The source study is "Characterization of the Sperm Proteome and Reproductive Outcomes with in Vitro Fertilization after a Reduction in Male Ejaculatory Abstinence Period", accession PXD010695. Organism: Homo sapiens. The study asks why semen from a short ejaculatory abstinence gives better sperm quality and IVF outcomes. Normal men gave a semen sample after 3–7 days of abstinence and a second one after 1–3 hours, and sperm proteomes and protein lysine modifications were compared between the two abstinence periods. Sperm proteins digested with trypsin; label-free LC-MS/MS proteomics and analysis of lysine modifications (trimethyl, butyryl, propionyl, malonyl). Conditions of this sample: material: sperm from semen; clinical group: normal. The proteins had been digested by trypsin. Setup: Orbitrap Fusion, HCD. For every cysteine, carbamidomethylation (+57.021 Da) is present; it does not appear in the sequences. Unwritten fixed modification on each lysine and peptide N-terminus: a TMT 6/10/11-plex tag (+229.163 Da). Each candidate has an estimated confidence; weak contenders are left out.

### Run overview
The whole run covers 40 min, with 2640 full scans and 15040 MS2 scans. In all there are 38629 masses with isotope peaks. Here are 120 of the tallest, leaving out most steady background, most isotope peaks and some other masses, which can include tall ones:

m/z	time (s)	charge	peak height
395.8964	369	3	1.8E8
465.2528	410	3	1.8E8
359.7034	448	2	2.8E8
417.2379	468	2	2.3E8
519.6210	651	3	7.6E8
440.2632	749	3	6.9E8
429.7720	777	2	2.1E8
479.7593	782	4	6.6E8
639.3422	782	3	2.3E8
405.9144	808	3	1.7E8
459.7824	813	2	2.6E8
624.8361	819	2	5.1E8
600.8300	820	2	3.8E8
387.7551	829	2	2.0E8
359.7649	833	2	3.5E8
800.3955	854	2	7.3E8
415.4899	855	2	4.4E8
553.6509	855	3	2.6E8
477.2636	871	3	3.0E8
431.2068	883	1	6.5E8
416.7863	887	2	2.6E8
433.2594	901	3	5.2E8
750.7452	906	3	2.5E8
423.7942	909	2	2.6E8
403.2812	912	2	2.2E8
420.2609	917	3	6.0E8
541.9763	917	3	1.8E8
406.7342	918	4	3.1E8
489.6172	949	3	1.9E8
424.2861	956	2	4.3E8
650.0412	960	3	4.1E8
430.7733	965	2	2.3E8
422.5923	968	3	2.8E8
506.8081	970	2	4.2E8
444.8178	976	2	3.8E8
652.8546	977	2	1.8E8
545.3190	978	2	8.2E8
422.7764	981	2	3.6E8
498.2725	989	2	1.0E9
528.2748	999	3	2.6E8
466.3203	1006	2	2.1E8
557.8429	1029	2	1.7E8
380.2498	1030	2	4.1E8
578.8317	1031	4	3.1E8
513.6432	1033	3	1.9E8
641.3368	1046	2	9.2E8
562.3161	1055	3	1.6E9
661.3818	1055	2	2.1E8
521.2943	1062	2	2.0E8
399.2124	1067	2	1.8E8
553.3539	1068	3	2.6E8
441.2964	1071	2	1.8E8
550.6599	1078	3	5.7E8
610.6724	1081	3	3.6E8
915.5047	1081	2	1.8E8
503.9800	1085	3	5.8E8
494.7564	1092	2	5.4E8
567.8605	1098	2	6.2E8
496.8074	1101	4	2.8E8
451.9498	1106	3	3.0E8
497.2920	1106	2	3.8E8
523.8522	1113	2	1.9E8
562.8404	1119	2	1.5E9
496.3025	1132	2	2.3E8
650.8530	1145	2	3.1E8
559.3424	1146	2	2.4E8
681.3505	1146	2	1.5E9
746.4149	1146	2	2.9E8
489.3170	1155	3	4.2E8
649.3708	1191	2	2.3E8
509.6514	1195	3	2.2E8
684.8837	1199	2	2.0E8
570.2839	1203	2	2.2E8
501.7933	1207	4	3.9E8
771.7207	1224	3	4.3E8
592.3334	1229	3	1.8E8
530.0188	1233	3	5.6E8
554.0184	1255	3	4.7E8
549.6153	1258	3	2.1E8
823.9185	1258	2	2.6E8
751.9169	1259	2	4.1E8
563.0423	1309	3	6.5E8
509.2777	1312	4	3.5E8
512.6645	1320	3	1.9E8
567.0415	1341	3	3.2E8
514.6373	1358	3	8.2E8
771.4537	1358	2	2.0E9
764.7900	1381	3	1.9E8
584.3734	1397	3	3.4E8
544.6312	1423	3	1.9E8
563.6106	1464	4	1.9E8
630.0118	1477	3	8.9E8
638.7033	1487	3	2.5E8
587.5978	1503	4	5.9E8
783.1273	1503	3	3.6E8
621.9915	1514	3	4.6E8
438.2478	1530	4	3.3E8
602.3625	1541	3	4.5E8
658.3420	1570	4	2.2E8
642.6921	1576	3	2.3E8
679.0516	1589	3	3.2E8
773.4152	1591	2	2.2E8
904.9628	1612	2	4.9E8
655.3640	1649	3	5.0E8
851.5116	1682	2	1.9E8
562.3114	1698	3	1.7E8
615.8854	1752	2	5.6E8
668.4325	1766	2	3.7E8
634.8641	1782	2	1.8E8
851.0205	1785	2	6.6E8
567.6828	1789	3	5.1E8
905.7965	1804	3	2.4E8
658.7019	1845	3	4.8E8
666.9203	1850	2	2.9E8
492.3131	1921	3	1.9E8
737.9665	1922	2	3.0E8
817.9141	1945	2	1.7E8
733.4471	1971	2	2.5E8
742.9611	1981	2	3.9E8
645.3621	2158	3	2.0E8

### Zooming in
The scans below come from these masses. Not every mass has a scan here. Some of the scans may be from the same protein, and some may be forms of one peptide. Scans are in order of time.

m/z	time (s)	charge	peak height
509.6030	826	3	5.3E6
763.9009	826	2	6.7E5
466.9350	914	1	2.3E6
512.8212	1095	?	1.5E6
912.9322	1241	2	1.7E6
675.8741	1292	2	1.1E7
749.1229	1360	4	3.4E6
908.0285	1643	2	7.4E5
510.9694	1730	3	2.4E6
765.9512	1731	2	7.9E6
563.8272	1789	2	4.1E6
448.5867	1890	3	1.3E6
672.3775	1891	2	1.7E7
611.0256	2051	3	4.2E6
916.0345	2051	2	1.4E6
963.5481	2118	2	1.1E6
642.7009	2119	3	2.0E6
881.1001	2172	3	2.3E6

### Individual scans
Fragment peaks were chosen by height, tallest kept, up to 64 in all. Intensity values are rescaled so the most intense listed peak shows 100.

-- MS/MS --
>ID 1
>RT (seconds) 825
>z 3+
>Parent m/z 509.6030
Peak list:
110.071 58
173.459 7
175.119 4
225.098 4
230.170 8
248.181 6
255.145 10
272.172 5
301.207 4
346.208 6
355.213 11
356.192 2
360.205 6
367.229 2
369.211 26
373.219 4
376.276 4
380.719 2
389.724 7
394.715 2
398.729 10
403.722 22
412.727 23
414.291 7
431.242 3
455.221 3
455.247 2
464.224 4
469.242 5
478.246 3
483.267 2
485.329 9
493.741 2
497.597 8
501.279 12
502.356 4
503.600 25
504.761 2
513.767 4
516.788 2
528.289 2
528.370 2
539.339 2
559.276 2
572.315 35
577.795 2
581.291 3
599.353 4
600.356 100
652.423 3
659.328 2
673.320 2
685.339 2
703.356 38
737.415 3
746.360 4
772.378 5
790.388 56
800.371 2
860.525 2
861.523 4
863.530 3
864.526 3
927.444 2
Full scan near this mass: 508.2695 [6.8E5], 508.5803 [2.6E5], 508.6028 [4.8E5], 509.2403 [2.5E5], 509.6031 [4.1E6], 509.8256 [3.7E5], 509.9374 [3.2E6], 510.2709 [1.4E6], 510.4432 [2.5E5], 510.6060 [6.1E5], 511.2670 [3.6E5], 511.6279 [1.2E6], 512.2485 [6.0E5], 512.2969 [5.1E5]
Assigned peaks:
175.119 → y1
272.172 → y2
373.219 → y3
501.279 → y4
572.315 → y5
703.356 → y6
790.388 → y7
927.444 → y8
464.224 → y8 2+
301.207 → b1
414.291 → b2
485.329 → b3
600.356 → b4
737.415 → b5
369.211 → b5 2+
412.727 → b6 2+
478.246 → b7 2+
513.767 → b8 2+
577.795 → b9 2+
255.145 → y2-NH3
355.213 → y3-H2O
356.192 → y3-NH3
483.267 → y4-H2O
685.339 → y6-H2O
772.378 → y7-H2O
455.221 → y8-H2O 2+
360.205 → b5-H2O 2+
403.722 → b6-H2O 2+
469.242 → b7-H2O 2+
504.761 → b8-H2O 2+
503.600 → parent-H2O 3+
225.098 → int(HS)
110.071 → Imm-H
230.170 → tag ion
Plausible peptides:
- ALADHSMAQTPR (99%)

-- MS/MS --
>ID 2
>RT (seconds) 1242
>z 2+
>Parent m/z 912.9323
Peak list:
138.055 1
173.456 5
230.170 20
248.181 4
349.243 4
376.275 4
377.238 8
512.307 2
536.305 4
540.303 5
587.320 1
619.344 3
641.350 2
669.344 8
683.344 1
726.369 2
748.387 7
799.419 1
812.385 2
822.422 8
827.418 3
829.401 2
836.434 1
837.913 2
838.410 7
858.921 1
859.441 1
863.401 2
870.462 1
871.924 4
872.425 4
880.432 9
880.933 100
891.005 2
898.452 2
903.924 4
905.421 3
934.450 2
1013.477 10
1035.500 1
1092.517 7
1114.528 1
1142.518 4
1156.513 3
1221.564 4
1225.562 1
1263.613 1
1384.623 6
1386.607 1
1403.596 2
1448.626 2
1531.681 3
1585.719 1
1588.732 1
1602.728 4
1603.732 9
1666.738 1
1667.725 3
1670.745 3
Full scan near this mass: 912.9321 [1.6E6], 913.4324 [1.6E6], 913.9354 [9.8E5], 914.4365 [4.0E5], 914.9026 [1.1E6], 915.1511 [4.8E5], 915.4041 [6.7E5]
Assigned peaks:
376.275 → y1
536.305 → y2
683.344 → y3
812.385 → y4
1156.513 → y8
1448.626 → y10
377.238 → b1
540.303 → b2
669.344 → b3
726.369 → b4
827.418 → b5
898.452 → b6
1013.477 → b7
1142.518 → b8
619.344 → y3-CH4SO
748.387 → y4-CH4SO
934.450 → y6-CH4SO
1035.500 → y7-CH4SO
1092.517 → y8-CH4SO
1221.564 → y9-CH4SO
1384.623 → y10-CH4SO
880.432 → b6-H2O
1225.562 → b9-CH4SO
349.243 → a1
512.307 → a2
641.350 → a3
799.419 → a5
870.462 → a6
1114.528 → a8
880.933 → parent-CH4SO 2+
903.924 → parent-H2O 2+
230.170 → tag ion
Plausible peptides:
- FYEGTADEM(ox)CK (99%)

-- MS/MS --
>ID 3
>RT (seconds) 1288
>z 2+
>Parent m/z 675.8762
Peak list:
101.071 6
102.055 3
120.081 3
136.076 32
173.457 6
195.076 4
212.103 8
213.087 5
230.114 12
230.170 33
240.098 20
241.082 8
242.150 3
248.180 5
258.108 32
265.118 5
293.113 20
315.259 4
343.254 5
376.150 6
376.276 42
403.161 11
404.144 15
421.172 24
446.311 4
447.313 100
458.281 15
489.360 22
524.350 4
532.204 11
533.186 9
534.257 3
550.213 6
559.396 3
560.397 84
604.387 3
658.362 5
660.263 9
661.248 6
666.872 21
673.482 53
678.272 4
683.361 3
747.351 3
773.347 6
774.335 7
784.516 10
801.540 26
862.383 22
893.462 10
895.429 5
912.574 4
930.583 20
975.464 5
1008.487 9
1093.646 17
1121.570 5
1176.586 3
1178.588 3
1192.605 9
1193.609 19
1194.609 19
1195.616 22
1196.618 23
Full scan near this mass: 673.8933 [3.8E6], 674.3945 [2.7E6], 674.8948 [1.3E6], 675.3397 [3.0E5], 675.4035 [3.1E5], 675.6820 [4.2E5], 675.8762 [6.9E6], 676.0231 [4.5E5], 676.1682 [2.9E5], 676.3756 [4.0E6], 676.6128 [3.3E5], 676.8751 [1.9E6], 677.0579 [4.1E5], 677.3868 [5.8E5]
Assigned peaks:
376.276 → y1
489.360 → y2
604.387 → y3
893.462 → y5
1008.487 → y6
343.254 → b1
458.281 → b2
747.351 → b4
862.383 → b5
975.464 → b6
315.259 → a1
666.872 → parent-H2O 2+
102.055 → Imm-E
230.170 → tag ion
Plausible peptides:
- LDCEDLK (60%)
- other (40%)

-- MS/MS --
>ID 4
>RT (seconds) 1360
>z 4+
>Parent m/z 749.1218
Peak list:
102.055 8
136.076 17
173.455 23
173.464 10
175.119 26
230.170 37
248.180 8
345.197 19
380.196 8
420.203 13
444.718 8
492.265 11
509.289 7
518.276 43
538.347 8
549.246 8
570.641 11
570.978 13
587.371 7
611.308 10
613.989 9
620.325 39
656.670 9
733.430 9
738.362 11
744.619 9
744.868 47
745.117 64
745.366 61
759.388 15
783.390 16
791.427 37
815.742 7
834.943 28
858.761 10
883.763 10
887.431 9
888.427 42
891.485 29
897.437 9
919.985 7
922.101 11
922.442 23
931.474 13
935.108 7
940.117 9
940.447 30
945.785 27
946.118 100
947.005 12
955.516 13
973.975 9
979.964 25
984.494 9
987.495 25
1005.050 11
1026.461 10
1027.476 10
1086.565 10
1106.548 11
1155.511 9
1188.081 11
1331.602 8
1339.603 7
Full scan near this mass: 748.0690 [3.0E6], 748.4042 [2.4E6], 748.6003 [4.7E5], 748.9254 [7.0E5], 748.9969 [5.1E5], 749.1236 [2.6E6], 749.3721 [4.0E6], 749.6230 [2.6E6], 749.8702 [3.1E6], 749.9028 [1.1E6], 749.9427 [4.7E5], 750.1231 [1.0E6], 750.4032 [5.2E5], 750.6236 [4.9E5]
Assigned peaks:
175.119 → y1
420.203 → y3
549.246 → y4
518.276 → y6 2+
611.308 → y8 2+
570.641 → y10 3+
919.985 → y11 2+
984.494 → y12 2+
656.670 → y12 3+
883.763 → y17 3+
345.197 → b1
492.265 → b2
620.325 → b3
783.390 → b4
897.437 → b5
1026.461 → b6
1155.511 → b7
922.442 → b11 2+
979.964 → b12 2+
815.742 → b14 3+
858.761 → b15 3+
940.447 → b17 3+
744.619 → parent-H2O 4+
744.868 → parent-NH3 4+
102.055 → Imm-E
136.076 → Imm-Y
230.170 → tag ion
570.978 → y10 3+ iso1
745.117 → parent-NH3 4+ iso1
745.366 → parent-NH3 4+ iso2
Plausible peptides:
- DFQYNEEEMKADKEEMNR (99%)

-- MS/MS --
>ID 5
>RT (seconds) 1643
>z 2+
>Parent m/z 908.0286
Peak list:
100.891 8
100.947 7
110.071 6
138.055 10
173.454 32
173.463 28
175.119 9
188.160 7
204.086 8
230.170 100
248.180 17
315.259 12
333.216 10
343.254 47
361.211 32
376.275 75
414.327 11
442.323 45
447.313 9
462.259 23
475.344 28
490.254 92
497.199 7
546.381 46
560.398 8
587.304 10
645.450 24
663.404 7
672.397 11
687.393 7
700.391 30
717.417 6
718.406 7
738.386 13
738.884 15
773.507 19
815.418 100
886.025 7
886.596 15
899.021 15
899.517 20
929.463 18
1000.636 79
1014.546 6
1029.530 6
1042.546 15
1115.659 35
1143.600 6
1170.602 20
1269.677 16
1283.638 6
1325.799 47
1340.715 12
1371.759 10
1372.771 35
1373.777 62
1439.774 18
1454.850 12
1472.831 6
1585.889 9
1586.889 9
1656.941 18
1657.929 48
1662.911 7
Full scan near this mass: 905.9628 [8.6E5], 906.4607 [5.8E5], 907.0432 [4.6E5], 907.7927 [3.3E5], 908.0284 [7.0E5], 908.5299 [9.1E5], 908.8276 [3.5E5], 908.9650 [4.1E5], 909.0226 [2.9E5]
Assigned peaks:
376.275 → y1
475.344 → y2
546.381 → y3
645.450 → y4
773.507 → y5
886.596 → y6
1000.636 → y7
1115.659 → y8
1325.799 → y10
663.404 → y10 2+
1454.850 → y11
361.211 → b1
490.254 → b2
587.304 → b3
700.391 → b4
815.418 → b5
929.463 → b6
1042.546 → b7
1170.602 → b8
1269.677 → b9
1340.715 → b10
1439.774 → b11
333.216 → a1
462.259 → a2
672.397 → a4
1014.546 → a7
899.021 → parent-H2O 2+
899.517 → parent-NH3 2+
230.170 → tag ion
Plausible peptides:
- MEPLN(deam)NLQVAVK (99%)

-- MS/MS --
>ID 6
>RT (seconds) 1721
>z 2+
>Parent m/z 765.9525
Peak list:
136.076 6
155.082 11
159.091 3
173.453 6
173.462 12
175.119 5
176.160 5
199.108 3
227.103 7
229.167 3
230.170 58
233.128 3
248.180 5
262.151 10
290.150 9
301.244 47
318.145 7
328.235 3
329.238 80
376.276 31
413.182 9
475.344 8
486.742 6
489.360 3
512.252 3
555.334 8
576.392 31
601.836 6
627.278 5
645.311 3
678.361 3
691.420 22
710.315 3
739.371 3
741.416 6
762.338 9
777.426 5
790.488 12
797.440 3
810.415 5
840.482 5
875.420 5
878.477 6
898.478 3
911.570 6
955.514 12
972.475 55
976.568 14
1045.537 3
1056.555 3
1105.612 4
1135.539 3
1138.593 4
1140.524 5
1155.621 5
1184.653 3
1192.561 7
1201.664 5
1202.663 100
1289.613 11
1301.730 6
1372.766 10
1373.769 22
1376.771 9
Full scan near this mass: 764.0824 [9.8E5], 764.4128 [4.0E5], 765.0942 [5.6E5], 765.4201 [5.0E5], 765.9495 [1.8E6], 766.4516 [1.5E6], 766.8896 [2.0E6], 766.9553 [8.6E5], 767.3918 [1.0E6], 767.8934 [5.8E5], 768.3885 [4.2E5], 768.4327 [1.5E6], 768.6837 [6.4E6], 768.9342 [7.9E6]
Assigned peaks:
376.276 → y1
475.344 → y2
576.392 → y3
691.420 → y4
790.488 → y5
976.568 → y6
1105.612 → y7
1202.663 → y8
601.836 → y8 2+
329.238 → b1
555.334 → b3
741.416 → b4
840.482 → b5
955.514 → b6
1056.555 → b7
1155.621 → b8
1184.653 → y8-H2O
301.244 → a1
199.108 → int(PE-CO)
227.103 → int(PE)
413.182 → int(PEW)
512.252 → int(PEWV)
627.278 → int(PEWVD)
159.091 → Imm-W
230.170 → tag ion
Plausible peptides:
- VPEWVDTVK (99%)

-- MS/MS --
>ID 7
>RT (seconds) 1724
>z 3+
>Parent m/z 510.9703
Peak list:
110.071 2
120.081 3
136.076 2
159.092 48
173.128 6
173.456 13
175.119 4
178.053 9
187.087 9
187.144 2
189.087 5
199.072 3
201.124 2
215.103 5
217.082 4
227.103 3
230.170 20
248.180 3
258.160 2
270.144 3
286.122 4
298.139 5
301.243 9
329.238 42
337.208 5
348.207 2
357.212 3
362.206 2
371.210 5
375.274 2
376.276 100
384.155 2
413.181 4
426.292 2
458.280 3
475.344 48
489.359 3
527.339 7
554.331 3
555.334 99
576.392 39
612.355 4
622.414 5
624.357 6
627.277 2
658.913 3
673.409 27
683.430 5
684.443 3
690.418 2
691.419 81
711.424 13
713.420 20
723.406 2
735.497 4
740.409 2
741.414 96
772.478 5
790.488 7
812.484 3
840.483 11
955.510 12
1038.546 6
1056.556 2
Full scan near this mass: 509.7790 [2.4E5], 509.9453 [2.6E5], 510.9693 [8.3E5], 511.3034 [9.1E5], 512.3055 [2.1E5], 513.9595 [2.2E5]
The same neutral mass as scan 6, at another charge and at about the same time. Recurring here: that scan's b5, b6, b7, y1, y2, y3, y4 and y5.
Assigned peaks:
376.276 → y1
475.344 → y2
576.392 → y3
691.419 → y4
790.488 → y5
329.238 → b1
426.292 → b2
555.334 → b3
741.414 → b4
840.483 → b5
955.510 → b6
1056.556 → b7
673.409 → y4-H2O
337.208 → y4-H2O 2+
772.478 → y5-H2O
723.406 → b4-H2O
1038.546 → b7-H2O
301.243 → a1
527.339 → a3
713.420 → a4
812.484 → a5
173.128 → int(TV-CO)
189.087 → int(DT-CO)
199.072 → int(DT-H2O)
201.124 → int(TV)
215.103 → int(VD)
217.082 → int(DT)
227.103 → int(PE)
413.181 → int(PEW)
627.277 → int(PEWVD)
159.092 → Imm-W
230.170 → tag ion
Plausible peptides:
- VPEWVDTVK (99%)

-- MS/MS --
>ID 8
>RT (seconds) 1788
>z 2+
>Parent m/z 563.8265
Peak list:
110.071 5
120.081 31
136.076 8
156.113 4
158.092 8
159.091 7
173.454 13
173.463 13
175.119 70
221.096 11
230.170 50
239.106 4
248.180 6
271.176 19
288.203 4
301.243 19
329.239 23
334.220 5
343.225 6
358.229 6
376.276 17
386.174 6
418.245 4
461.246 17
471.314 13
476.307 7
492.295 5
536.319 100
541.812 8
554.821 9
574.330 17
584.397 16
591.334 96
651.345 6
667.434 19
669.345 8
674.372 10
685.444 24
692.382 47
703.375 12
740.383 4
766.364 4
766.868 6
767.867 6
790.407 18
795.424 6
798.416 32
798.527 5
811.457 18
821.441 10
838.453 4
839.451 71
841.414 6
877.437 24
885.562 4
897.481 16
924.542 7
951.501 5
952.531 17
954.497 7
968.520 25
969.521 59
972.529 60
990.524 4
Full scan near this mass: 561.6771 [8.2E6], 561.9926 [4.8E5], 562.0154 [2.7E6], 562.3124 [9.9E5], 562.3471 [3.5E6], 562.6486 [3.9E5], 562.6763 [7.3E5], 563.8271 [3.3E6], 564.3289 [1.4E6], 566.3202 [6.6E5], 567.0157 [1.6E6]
Assigned peaks:
175.119 → y1
288.203 → y2
536.319 → y4
651.345 → y5
798.416 → y6
329.239 → b1
476.307 → b2
591.334 → b3
692.382 → b4
839.451 → b5
952.531 → b6
158.092 → y1-NH3
271.176 → y2-NH3
418.245 → y3-NH3
674.372 → b4-H2O
821.441 → b5-H2O
301.243 → a1
811.457 → a5
924.542 → a6
554.821 → parent-H2O 2+
120.081 → Imm-F
230.170 → tag ion
Plausible peptides:
- VFDTFIR (99%)

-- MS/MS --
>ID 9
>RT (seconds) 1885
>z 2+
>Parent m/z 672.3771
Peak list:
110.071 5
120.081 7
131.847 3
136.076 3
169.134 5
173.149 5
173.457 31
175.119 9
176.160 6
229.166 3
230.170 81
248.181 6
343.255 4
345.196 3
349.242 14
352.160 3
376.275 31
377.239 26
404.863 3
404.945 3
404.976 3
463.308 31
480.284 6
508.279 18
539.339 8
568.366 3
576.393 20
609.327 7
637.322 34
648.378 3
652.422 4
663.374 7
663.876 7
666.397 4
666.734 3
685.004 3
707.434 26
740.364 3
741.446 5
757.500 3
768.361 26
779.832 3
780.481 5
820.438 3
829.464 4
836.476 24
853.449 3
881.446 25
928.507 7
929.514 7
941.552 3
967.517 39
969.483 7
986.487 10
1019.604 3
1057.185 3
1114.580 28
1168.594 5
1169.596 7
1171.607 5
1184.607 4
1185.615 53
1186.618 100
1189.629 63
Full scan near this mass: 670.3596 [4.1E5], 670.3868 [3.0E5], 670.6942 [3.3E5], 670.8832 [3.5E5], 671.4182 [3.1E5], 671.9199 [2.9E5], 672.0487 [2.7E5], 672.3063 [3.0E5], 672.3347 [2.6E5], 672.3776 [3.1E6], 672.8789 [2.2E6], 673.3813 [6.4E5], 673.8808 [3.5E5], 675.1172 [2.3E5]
Assigned peaks:
376.275 → y1
463.308 → y2
576.393 → y3
707.434 → y4
836.476 → y5
967.517 → y6
377.239 → b1
508.279 → b2
637.322 → b3
768.361 → b4
881.446 → b5
349.242 → a1
480.284 → a2
609.327 → a3
740.364 → a4
853.449 → a5
663.374 → parent-H2O 2+
120.081 → Imm-F
230.170 → tag ion
663.876 → parent-H2O 2+ iso1
Plausible peptides:
- FMEMLSK (99%)

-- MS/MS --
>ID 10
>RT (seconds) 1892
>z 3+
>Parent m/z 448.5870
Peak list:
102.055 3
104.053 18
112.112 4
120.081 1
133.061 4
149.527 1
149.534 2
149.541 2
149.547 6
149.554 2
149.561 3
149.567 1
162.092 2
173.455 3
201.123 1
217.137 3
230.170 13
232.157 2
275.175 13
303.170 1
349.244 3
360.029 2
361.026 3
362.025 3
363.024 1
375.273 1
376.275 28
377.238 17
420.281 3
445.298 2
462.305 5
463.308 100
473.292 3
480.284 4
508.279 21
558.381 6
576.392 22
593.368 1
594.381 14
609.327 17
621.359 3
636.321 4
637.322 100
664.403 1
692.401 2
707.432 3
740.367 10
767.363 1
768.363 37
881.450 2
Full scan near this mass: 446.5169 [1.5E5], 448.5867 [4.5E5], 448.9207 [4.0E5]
Same neutral mass as scan 9, at another charge and at about the same time. The peaks in common include scan 9's b2, b3, b4, b5, y1, y2, y3 and y4.
Assigned peaks:
376.275 → y1
463.308 → y2
232.157 → y2 2+
576.392 → y3
707.432 → y4
377.238 → b1
508.279 → b2
637.322 → b3
768.363 → b4
881.450 → b5
445.298 → y2-H2O
558.381 → y3-H2O
349.244 → a1
480.284 → a2
609.327 → a3
740.367 → a4
201.123 → int(LS)
102.055 → Imm-E
104.053 → Imm-M
120.081 → Imm-F
230.170 → tag ion
Plausible peptides:
- FMEMLSK (99%)

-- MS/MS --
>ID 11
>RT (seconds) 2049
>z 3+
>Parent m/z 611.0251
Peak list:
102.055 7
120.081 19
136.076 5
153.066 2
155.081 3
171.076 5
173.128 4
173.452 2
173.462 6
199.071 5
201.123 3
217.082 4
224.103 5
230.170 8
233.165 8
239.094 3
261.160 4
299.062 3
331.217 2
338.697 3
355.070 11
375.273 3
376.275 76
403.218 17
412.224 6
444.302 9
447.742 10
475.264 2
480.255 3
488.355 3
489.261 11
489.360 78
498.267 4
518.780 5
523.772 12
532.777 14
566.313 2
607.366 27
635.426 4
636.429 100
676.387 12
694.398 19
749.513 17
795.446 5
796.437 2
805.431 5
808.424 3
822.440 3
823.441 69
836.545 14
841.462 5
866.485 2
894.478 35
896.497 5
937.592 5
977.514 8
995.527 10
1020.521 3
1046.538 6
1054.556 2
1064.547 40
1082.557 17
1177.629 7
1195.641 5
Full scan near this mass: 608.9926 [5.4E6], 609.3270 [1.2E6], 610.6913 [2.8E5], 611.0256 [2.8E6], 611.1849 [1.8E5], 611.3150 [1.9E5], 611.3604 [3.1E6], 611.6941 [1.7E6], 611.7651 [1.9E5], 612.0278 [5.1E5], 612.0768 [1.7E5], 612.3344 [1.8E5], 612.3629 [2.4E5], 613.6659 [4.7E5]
Assigned peaks:
376.275 → y1
489.360 → y2
636.429 → y3
749.513 → y4
836.545 → y5
937.592 → y6
331.217 → b1
444.302 → b2
607.366 → b3
694.398 → b4
823.441 → b5
894.478 → b6
995.527 → b7
1082.557 → b8
1195.641 → b9
676.387 → b4-H2O
805.431 → b5-H2O
977.514 → b7-H2O
1064.547 → b8-H2O
1177.629 → b9-H2O
795.446 → a5
866.485 → a6
1054.556 → a8
173.128 → int(SL-CO)
199.071 → int(SE-H2O)
201.123 → int(SL)
217.082 → int(SE)
233.165 → int(LF-CO)
261.160 → int(LF)
102.055 → Imm-E
120.081 → Imm-F
136.076 → Imm-Y
230.170 → tag ion
Plausible peptides:
- TLYSEATSLFIK (99%)

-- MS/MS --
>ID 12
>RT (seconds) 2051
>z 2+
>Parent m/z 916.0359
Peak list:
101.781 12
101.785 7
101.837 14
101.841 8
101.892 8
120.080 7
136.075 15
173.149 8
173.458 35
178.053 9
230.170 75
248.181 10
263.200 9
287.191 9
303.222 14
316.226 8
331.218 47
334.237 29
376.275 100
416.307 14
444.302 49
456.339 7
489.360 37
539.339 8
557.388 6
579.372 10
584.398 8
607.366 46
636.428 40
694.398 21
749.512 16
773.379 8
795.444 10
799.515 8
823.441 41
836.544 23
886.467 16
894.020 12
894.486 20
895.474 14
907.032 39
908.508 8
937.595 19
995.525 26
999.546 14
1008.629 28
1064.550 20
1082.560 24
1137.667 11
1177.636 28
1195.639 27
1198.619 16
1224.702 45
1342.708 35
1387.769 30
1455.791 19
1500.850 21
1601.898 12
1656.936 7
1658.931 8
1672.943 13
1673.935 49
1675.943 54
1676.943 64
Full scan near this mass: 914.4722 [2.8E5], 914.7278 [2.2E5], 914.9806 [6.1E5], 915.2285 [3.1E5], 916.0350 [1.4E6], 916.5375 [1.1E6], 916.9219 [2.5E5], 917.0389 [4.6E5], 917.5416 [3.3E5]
Same neutral mass as scan 11, in a different charge state and at about the same time. Recurring here: scan 11's b8, b9, y1, y2, y3, y4, y5 and y6.
Assigned peaks:
376.275 → y1
489.360 → y2
636.428 → y3
749.512 → y4
836.544 → y5
937.595 → y6
1008.629 → y7
1137.667 → y8
1224.702 → y9
1387.769 → y10
1500.850 → y11
331.218 → b1
444.302 → b2
607.366 → b3
694.398 → b4
823.441 → b5
894.486 → b6
995.525 → b7
1082.560 → b8
1195.639 → b9
1342.708 → b10
1455.791 → b11
1064.550 → b8-H2O
1177.636 → b9-H2O
303.222 → a1
416.307 → a2
579.372 → a3
795.444 → a5
907.032 → parent-H2O 2+
120.080 → Imm-F
136.075 → Imm-Y
230.170 → tag ion
Plausible peptides:
- TLYSEATSLFIK (99%)

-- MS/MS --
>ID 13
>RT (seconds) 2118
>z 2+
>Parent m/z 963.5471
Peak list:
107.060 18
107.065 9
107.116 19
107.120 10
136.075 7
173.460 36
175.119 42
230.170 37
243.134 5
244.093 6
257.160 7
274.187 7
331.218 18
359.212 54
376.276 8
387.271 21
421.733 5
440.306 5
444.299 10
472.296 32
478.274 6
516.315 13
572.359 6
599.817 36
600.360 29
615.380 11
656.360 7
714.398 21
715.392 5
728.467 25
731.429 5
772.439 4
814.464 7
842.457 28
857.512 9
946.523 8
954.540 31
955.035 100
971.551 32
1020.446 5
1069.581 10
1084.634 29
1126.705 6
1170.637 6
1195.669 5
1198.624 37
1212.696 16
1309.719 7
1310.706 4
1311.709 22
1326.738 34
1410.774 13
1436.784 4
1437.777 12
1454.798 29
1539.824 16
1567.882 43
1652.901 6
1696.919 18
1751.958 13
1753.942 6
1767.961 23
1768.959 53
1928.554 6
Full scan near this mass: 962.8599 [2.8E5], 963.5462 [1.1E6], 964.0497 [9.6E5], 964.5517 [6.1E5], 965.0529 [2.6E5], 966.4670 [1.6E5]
Assigned peaks:
175.119 → y1
274.187 → y2
387.271 → y3
516.315 → y4
615.380 → y5
728.467 → y6
857.512 → y7
971.551 → y8
1084.634 → y9
1212.696 → y10
1326.738 → y11
1454.798 → y12
1567.882 → y13
359.212 → b1
472.296 → b2
600.360 → b3
714.398 → b4
842.457 → b5
1069.581 → b7
1198.624 → b8
1311.709 → b9
1410.774 → b10
1539.824 → b11
1652.901 → b12
1751.958 → b13
257.160 → y2-NH3
1195.669 → y10-NH3
1309.719 → y11-NH3
1436.784 → y12-H2O
1437.777 → y12-NH3
331.218 → a1
444.299 → a2
572.359 → a3
814.464 → a5
1170.637 → a8
954.540 → parent-H2O 2+
955.035 → parent-NH3 2+
243.134 → int(EI)
244.093 → int(NE)
230.170 → tag ion
Plausible peptides:
- ELQNQLNEIVELVR (99%)

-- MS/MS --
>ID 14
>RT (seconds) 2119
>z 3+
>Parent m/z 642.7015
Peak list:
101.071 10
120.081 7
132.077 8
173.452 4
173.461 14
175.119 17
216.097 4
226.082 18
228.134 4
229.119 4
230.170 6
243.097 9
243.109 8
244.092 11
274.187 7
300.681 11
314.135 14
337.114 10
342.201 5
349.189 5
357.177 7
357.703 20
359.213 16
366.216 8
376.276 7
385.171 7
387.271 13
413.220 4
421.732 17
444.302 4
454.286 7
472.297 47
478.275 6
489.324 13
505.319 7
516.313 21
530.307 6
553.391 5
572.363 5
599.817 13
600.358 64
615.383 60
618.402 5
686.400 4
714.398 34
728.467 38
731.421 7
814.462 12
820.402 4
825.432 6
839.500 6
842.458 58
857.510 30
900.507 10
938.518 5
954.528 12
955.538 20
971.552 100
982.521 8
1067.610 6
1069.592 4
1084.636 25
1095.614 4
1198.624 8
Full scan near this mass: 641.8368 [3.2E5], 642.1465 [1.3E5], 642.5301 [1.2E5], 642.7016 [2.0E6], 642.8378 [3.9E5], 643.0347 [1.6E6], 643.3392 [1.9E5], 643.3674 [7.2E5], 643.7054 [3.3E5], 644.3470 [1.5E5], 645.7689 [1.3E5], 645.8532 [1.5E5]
Same neutral mass as scan 13, in a different charge state and at about the same time. Recurring here: that scan's y2, y3, y4, y5, y6, y7, y8 and y9.
Assigned peaks:
175.119 → y1
274.187 → y2
387.271 → y3
516.313 → y4
615.383 → y5
728.467 → y6
857.510 → y7
971.552 → y8
1084.636 → y9
359.213 → b1
472.297 → b2
600.358 → b3
714.398 → b4
842.458 → b5
955.538 → b6
1069.592 → b7
1198.624 → b8
839.500 → y7-H2O
954.528 → y8-NH3
1067.610 → y9-NH3
454.286 → b2-H2O
825.432 → b5-NH3
938.518 → b6-NH3
444.302 → a2
572.363 → a3
686.400 → a4
814.462 → a5
216.097 → int(NE-CO)
226.082 → int(NE-H2O)
228.134 → int(LN)
229.119 → int(VE)
243.109 → int(QN)
244.092 → int(NE)
342.201 → int(EIV)
357.177 → int(LNE)
101.071 → Imm-Q
230.170 → tag ion
Plausible peptides:
- ELQNQLNEIVELVR (99%)

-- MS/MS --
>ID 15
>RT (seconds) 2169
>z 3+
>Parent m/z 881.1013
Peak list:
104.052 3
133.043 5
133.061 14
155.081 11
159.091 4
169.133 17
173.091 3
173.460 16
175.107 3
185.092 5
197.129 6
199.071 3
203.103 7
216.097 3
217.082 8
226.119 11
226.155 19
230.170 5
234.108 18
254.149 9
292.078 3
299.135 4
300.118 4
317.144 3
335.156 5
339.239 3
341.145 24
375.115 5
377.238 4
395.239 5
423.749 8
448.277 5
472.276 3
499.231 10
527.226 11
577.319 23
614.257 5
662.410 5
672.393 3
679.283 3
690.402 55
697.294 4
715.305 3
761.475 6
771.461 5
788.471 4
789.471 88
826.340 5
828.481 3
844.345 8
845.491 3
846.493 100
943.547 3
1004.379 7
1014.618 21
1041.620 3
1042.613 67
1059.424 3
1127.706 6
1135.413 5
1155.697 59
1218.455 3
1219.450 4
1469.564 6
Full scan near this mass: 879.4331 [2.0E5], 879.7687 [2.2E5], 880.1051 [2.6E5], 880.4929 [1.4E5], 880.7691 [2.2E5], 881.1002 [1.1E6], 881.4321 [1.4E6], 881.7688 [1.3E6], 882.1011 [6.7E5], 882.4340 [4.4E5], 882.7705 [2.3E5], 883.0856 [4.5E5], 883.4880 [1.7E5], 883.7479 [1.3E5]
Assigned peaks: -
Plausible peptides: none found

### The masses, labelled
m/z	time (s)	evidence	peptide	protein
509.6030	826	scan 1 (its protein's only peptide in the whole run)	ALADHSMAQTPR	SRPRA (rests on one peptide)
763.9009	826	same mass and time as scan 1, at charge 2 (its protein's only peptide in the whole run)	ALADHSMAQTPR	SRPRA (rests on one peptide)
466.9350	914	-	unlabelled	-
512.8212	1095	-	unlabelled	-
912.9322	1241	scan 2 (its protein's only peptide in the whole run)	FYEGTADEM(ox)CK	HAGH (rests on one peptide)
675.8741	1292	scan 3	LDCEDLK (uncertain)	DNAH12, if the peptide is right
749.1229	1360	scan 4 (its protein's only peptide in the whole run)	DFQYNEEEMKADKEEMNR	ATP6V1C1 (rests on one peptide)
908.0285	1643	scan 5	MEPLN(deam)NLQVAVK	AP1B1 (or a close relative)
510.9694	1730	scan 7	VPEWVDTVK	RPS19
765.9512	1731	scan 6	VPEWVDTVK	RPS19
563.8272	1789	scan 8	VFDTFIR	DNAH12
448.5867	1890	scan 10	FMEMLSK	AP1B1
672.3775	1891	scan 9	FMEMLSK	AP1B1
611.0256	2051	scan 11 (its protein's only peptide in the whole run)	TLYSEATSLFIK	THEM4 (rests on one peptide)
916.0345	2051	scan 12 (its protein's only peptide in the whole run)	TLYSEATSLFIK	THEM4 (rests on one peptide)
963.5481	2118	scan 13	ELQNQLNEIVELVR	DNAH12
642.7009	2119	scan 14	ELQNQLNEIVELVR	DNAH12
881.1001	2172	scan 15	unlabelled	-

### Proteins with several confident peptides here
- Scans 5, 9 and 10: 2 peptides of AP-1 complex subunit beta-1 (AP1B1, Q10567). These scans cover residues 266-272 and 806-817 of its 949 residues. 1 of the peptides could also come from a close relative.
- Scans 8, 13 and 14: 2 peptides of Dynein axonemal heavy chain 12 (DNAH12, Q6ZR08). These scans cover residues 1137-1150 and 1794-1800 of its 3092 residues. Scan 3 may belong here too.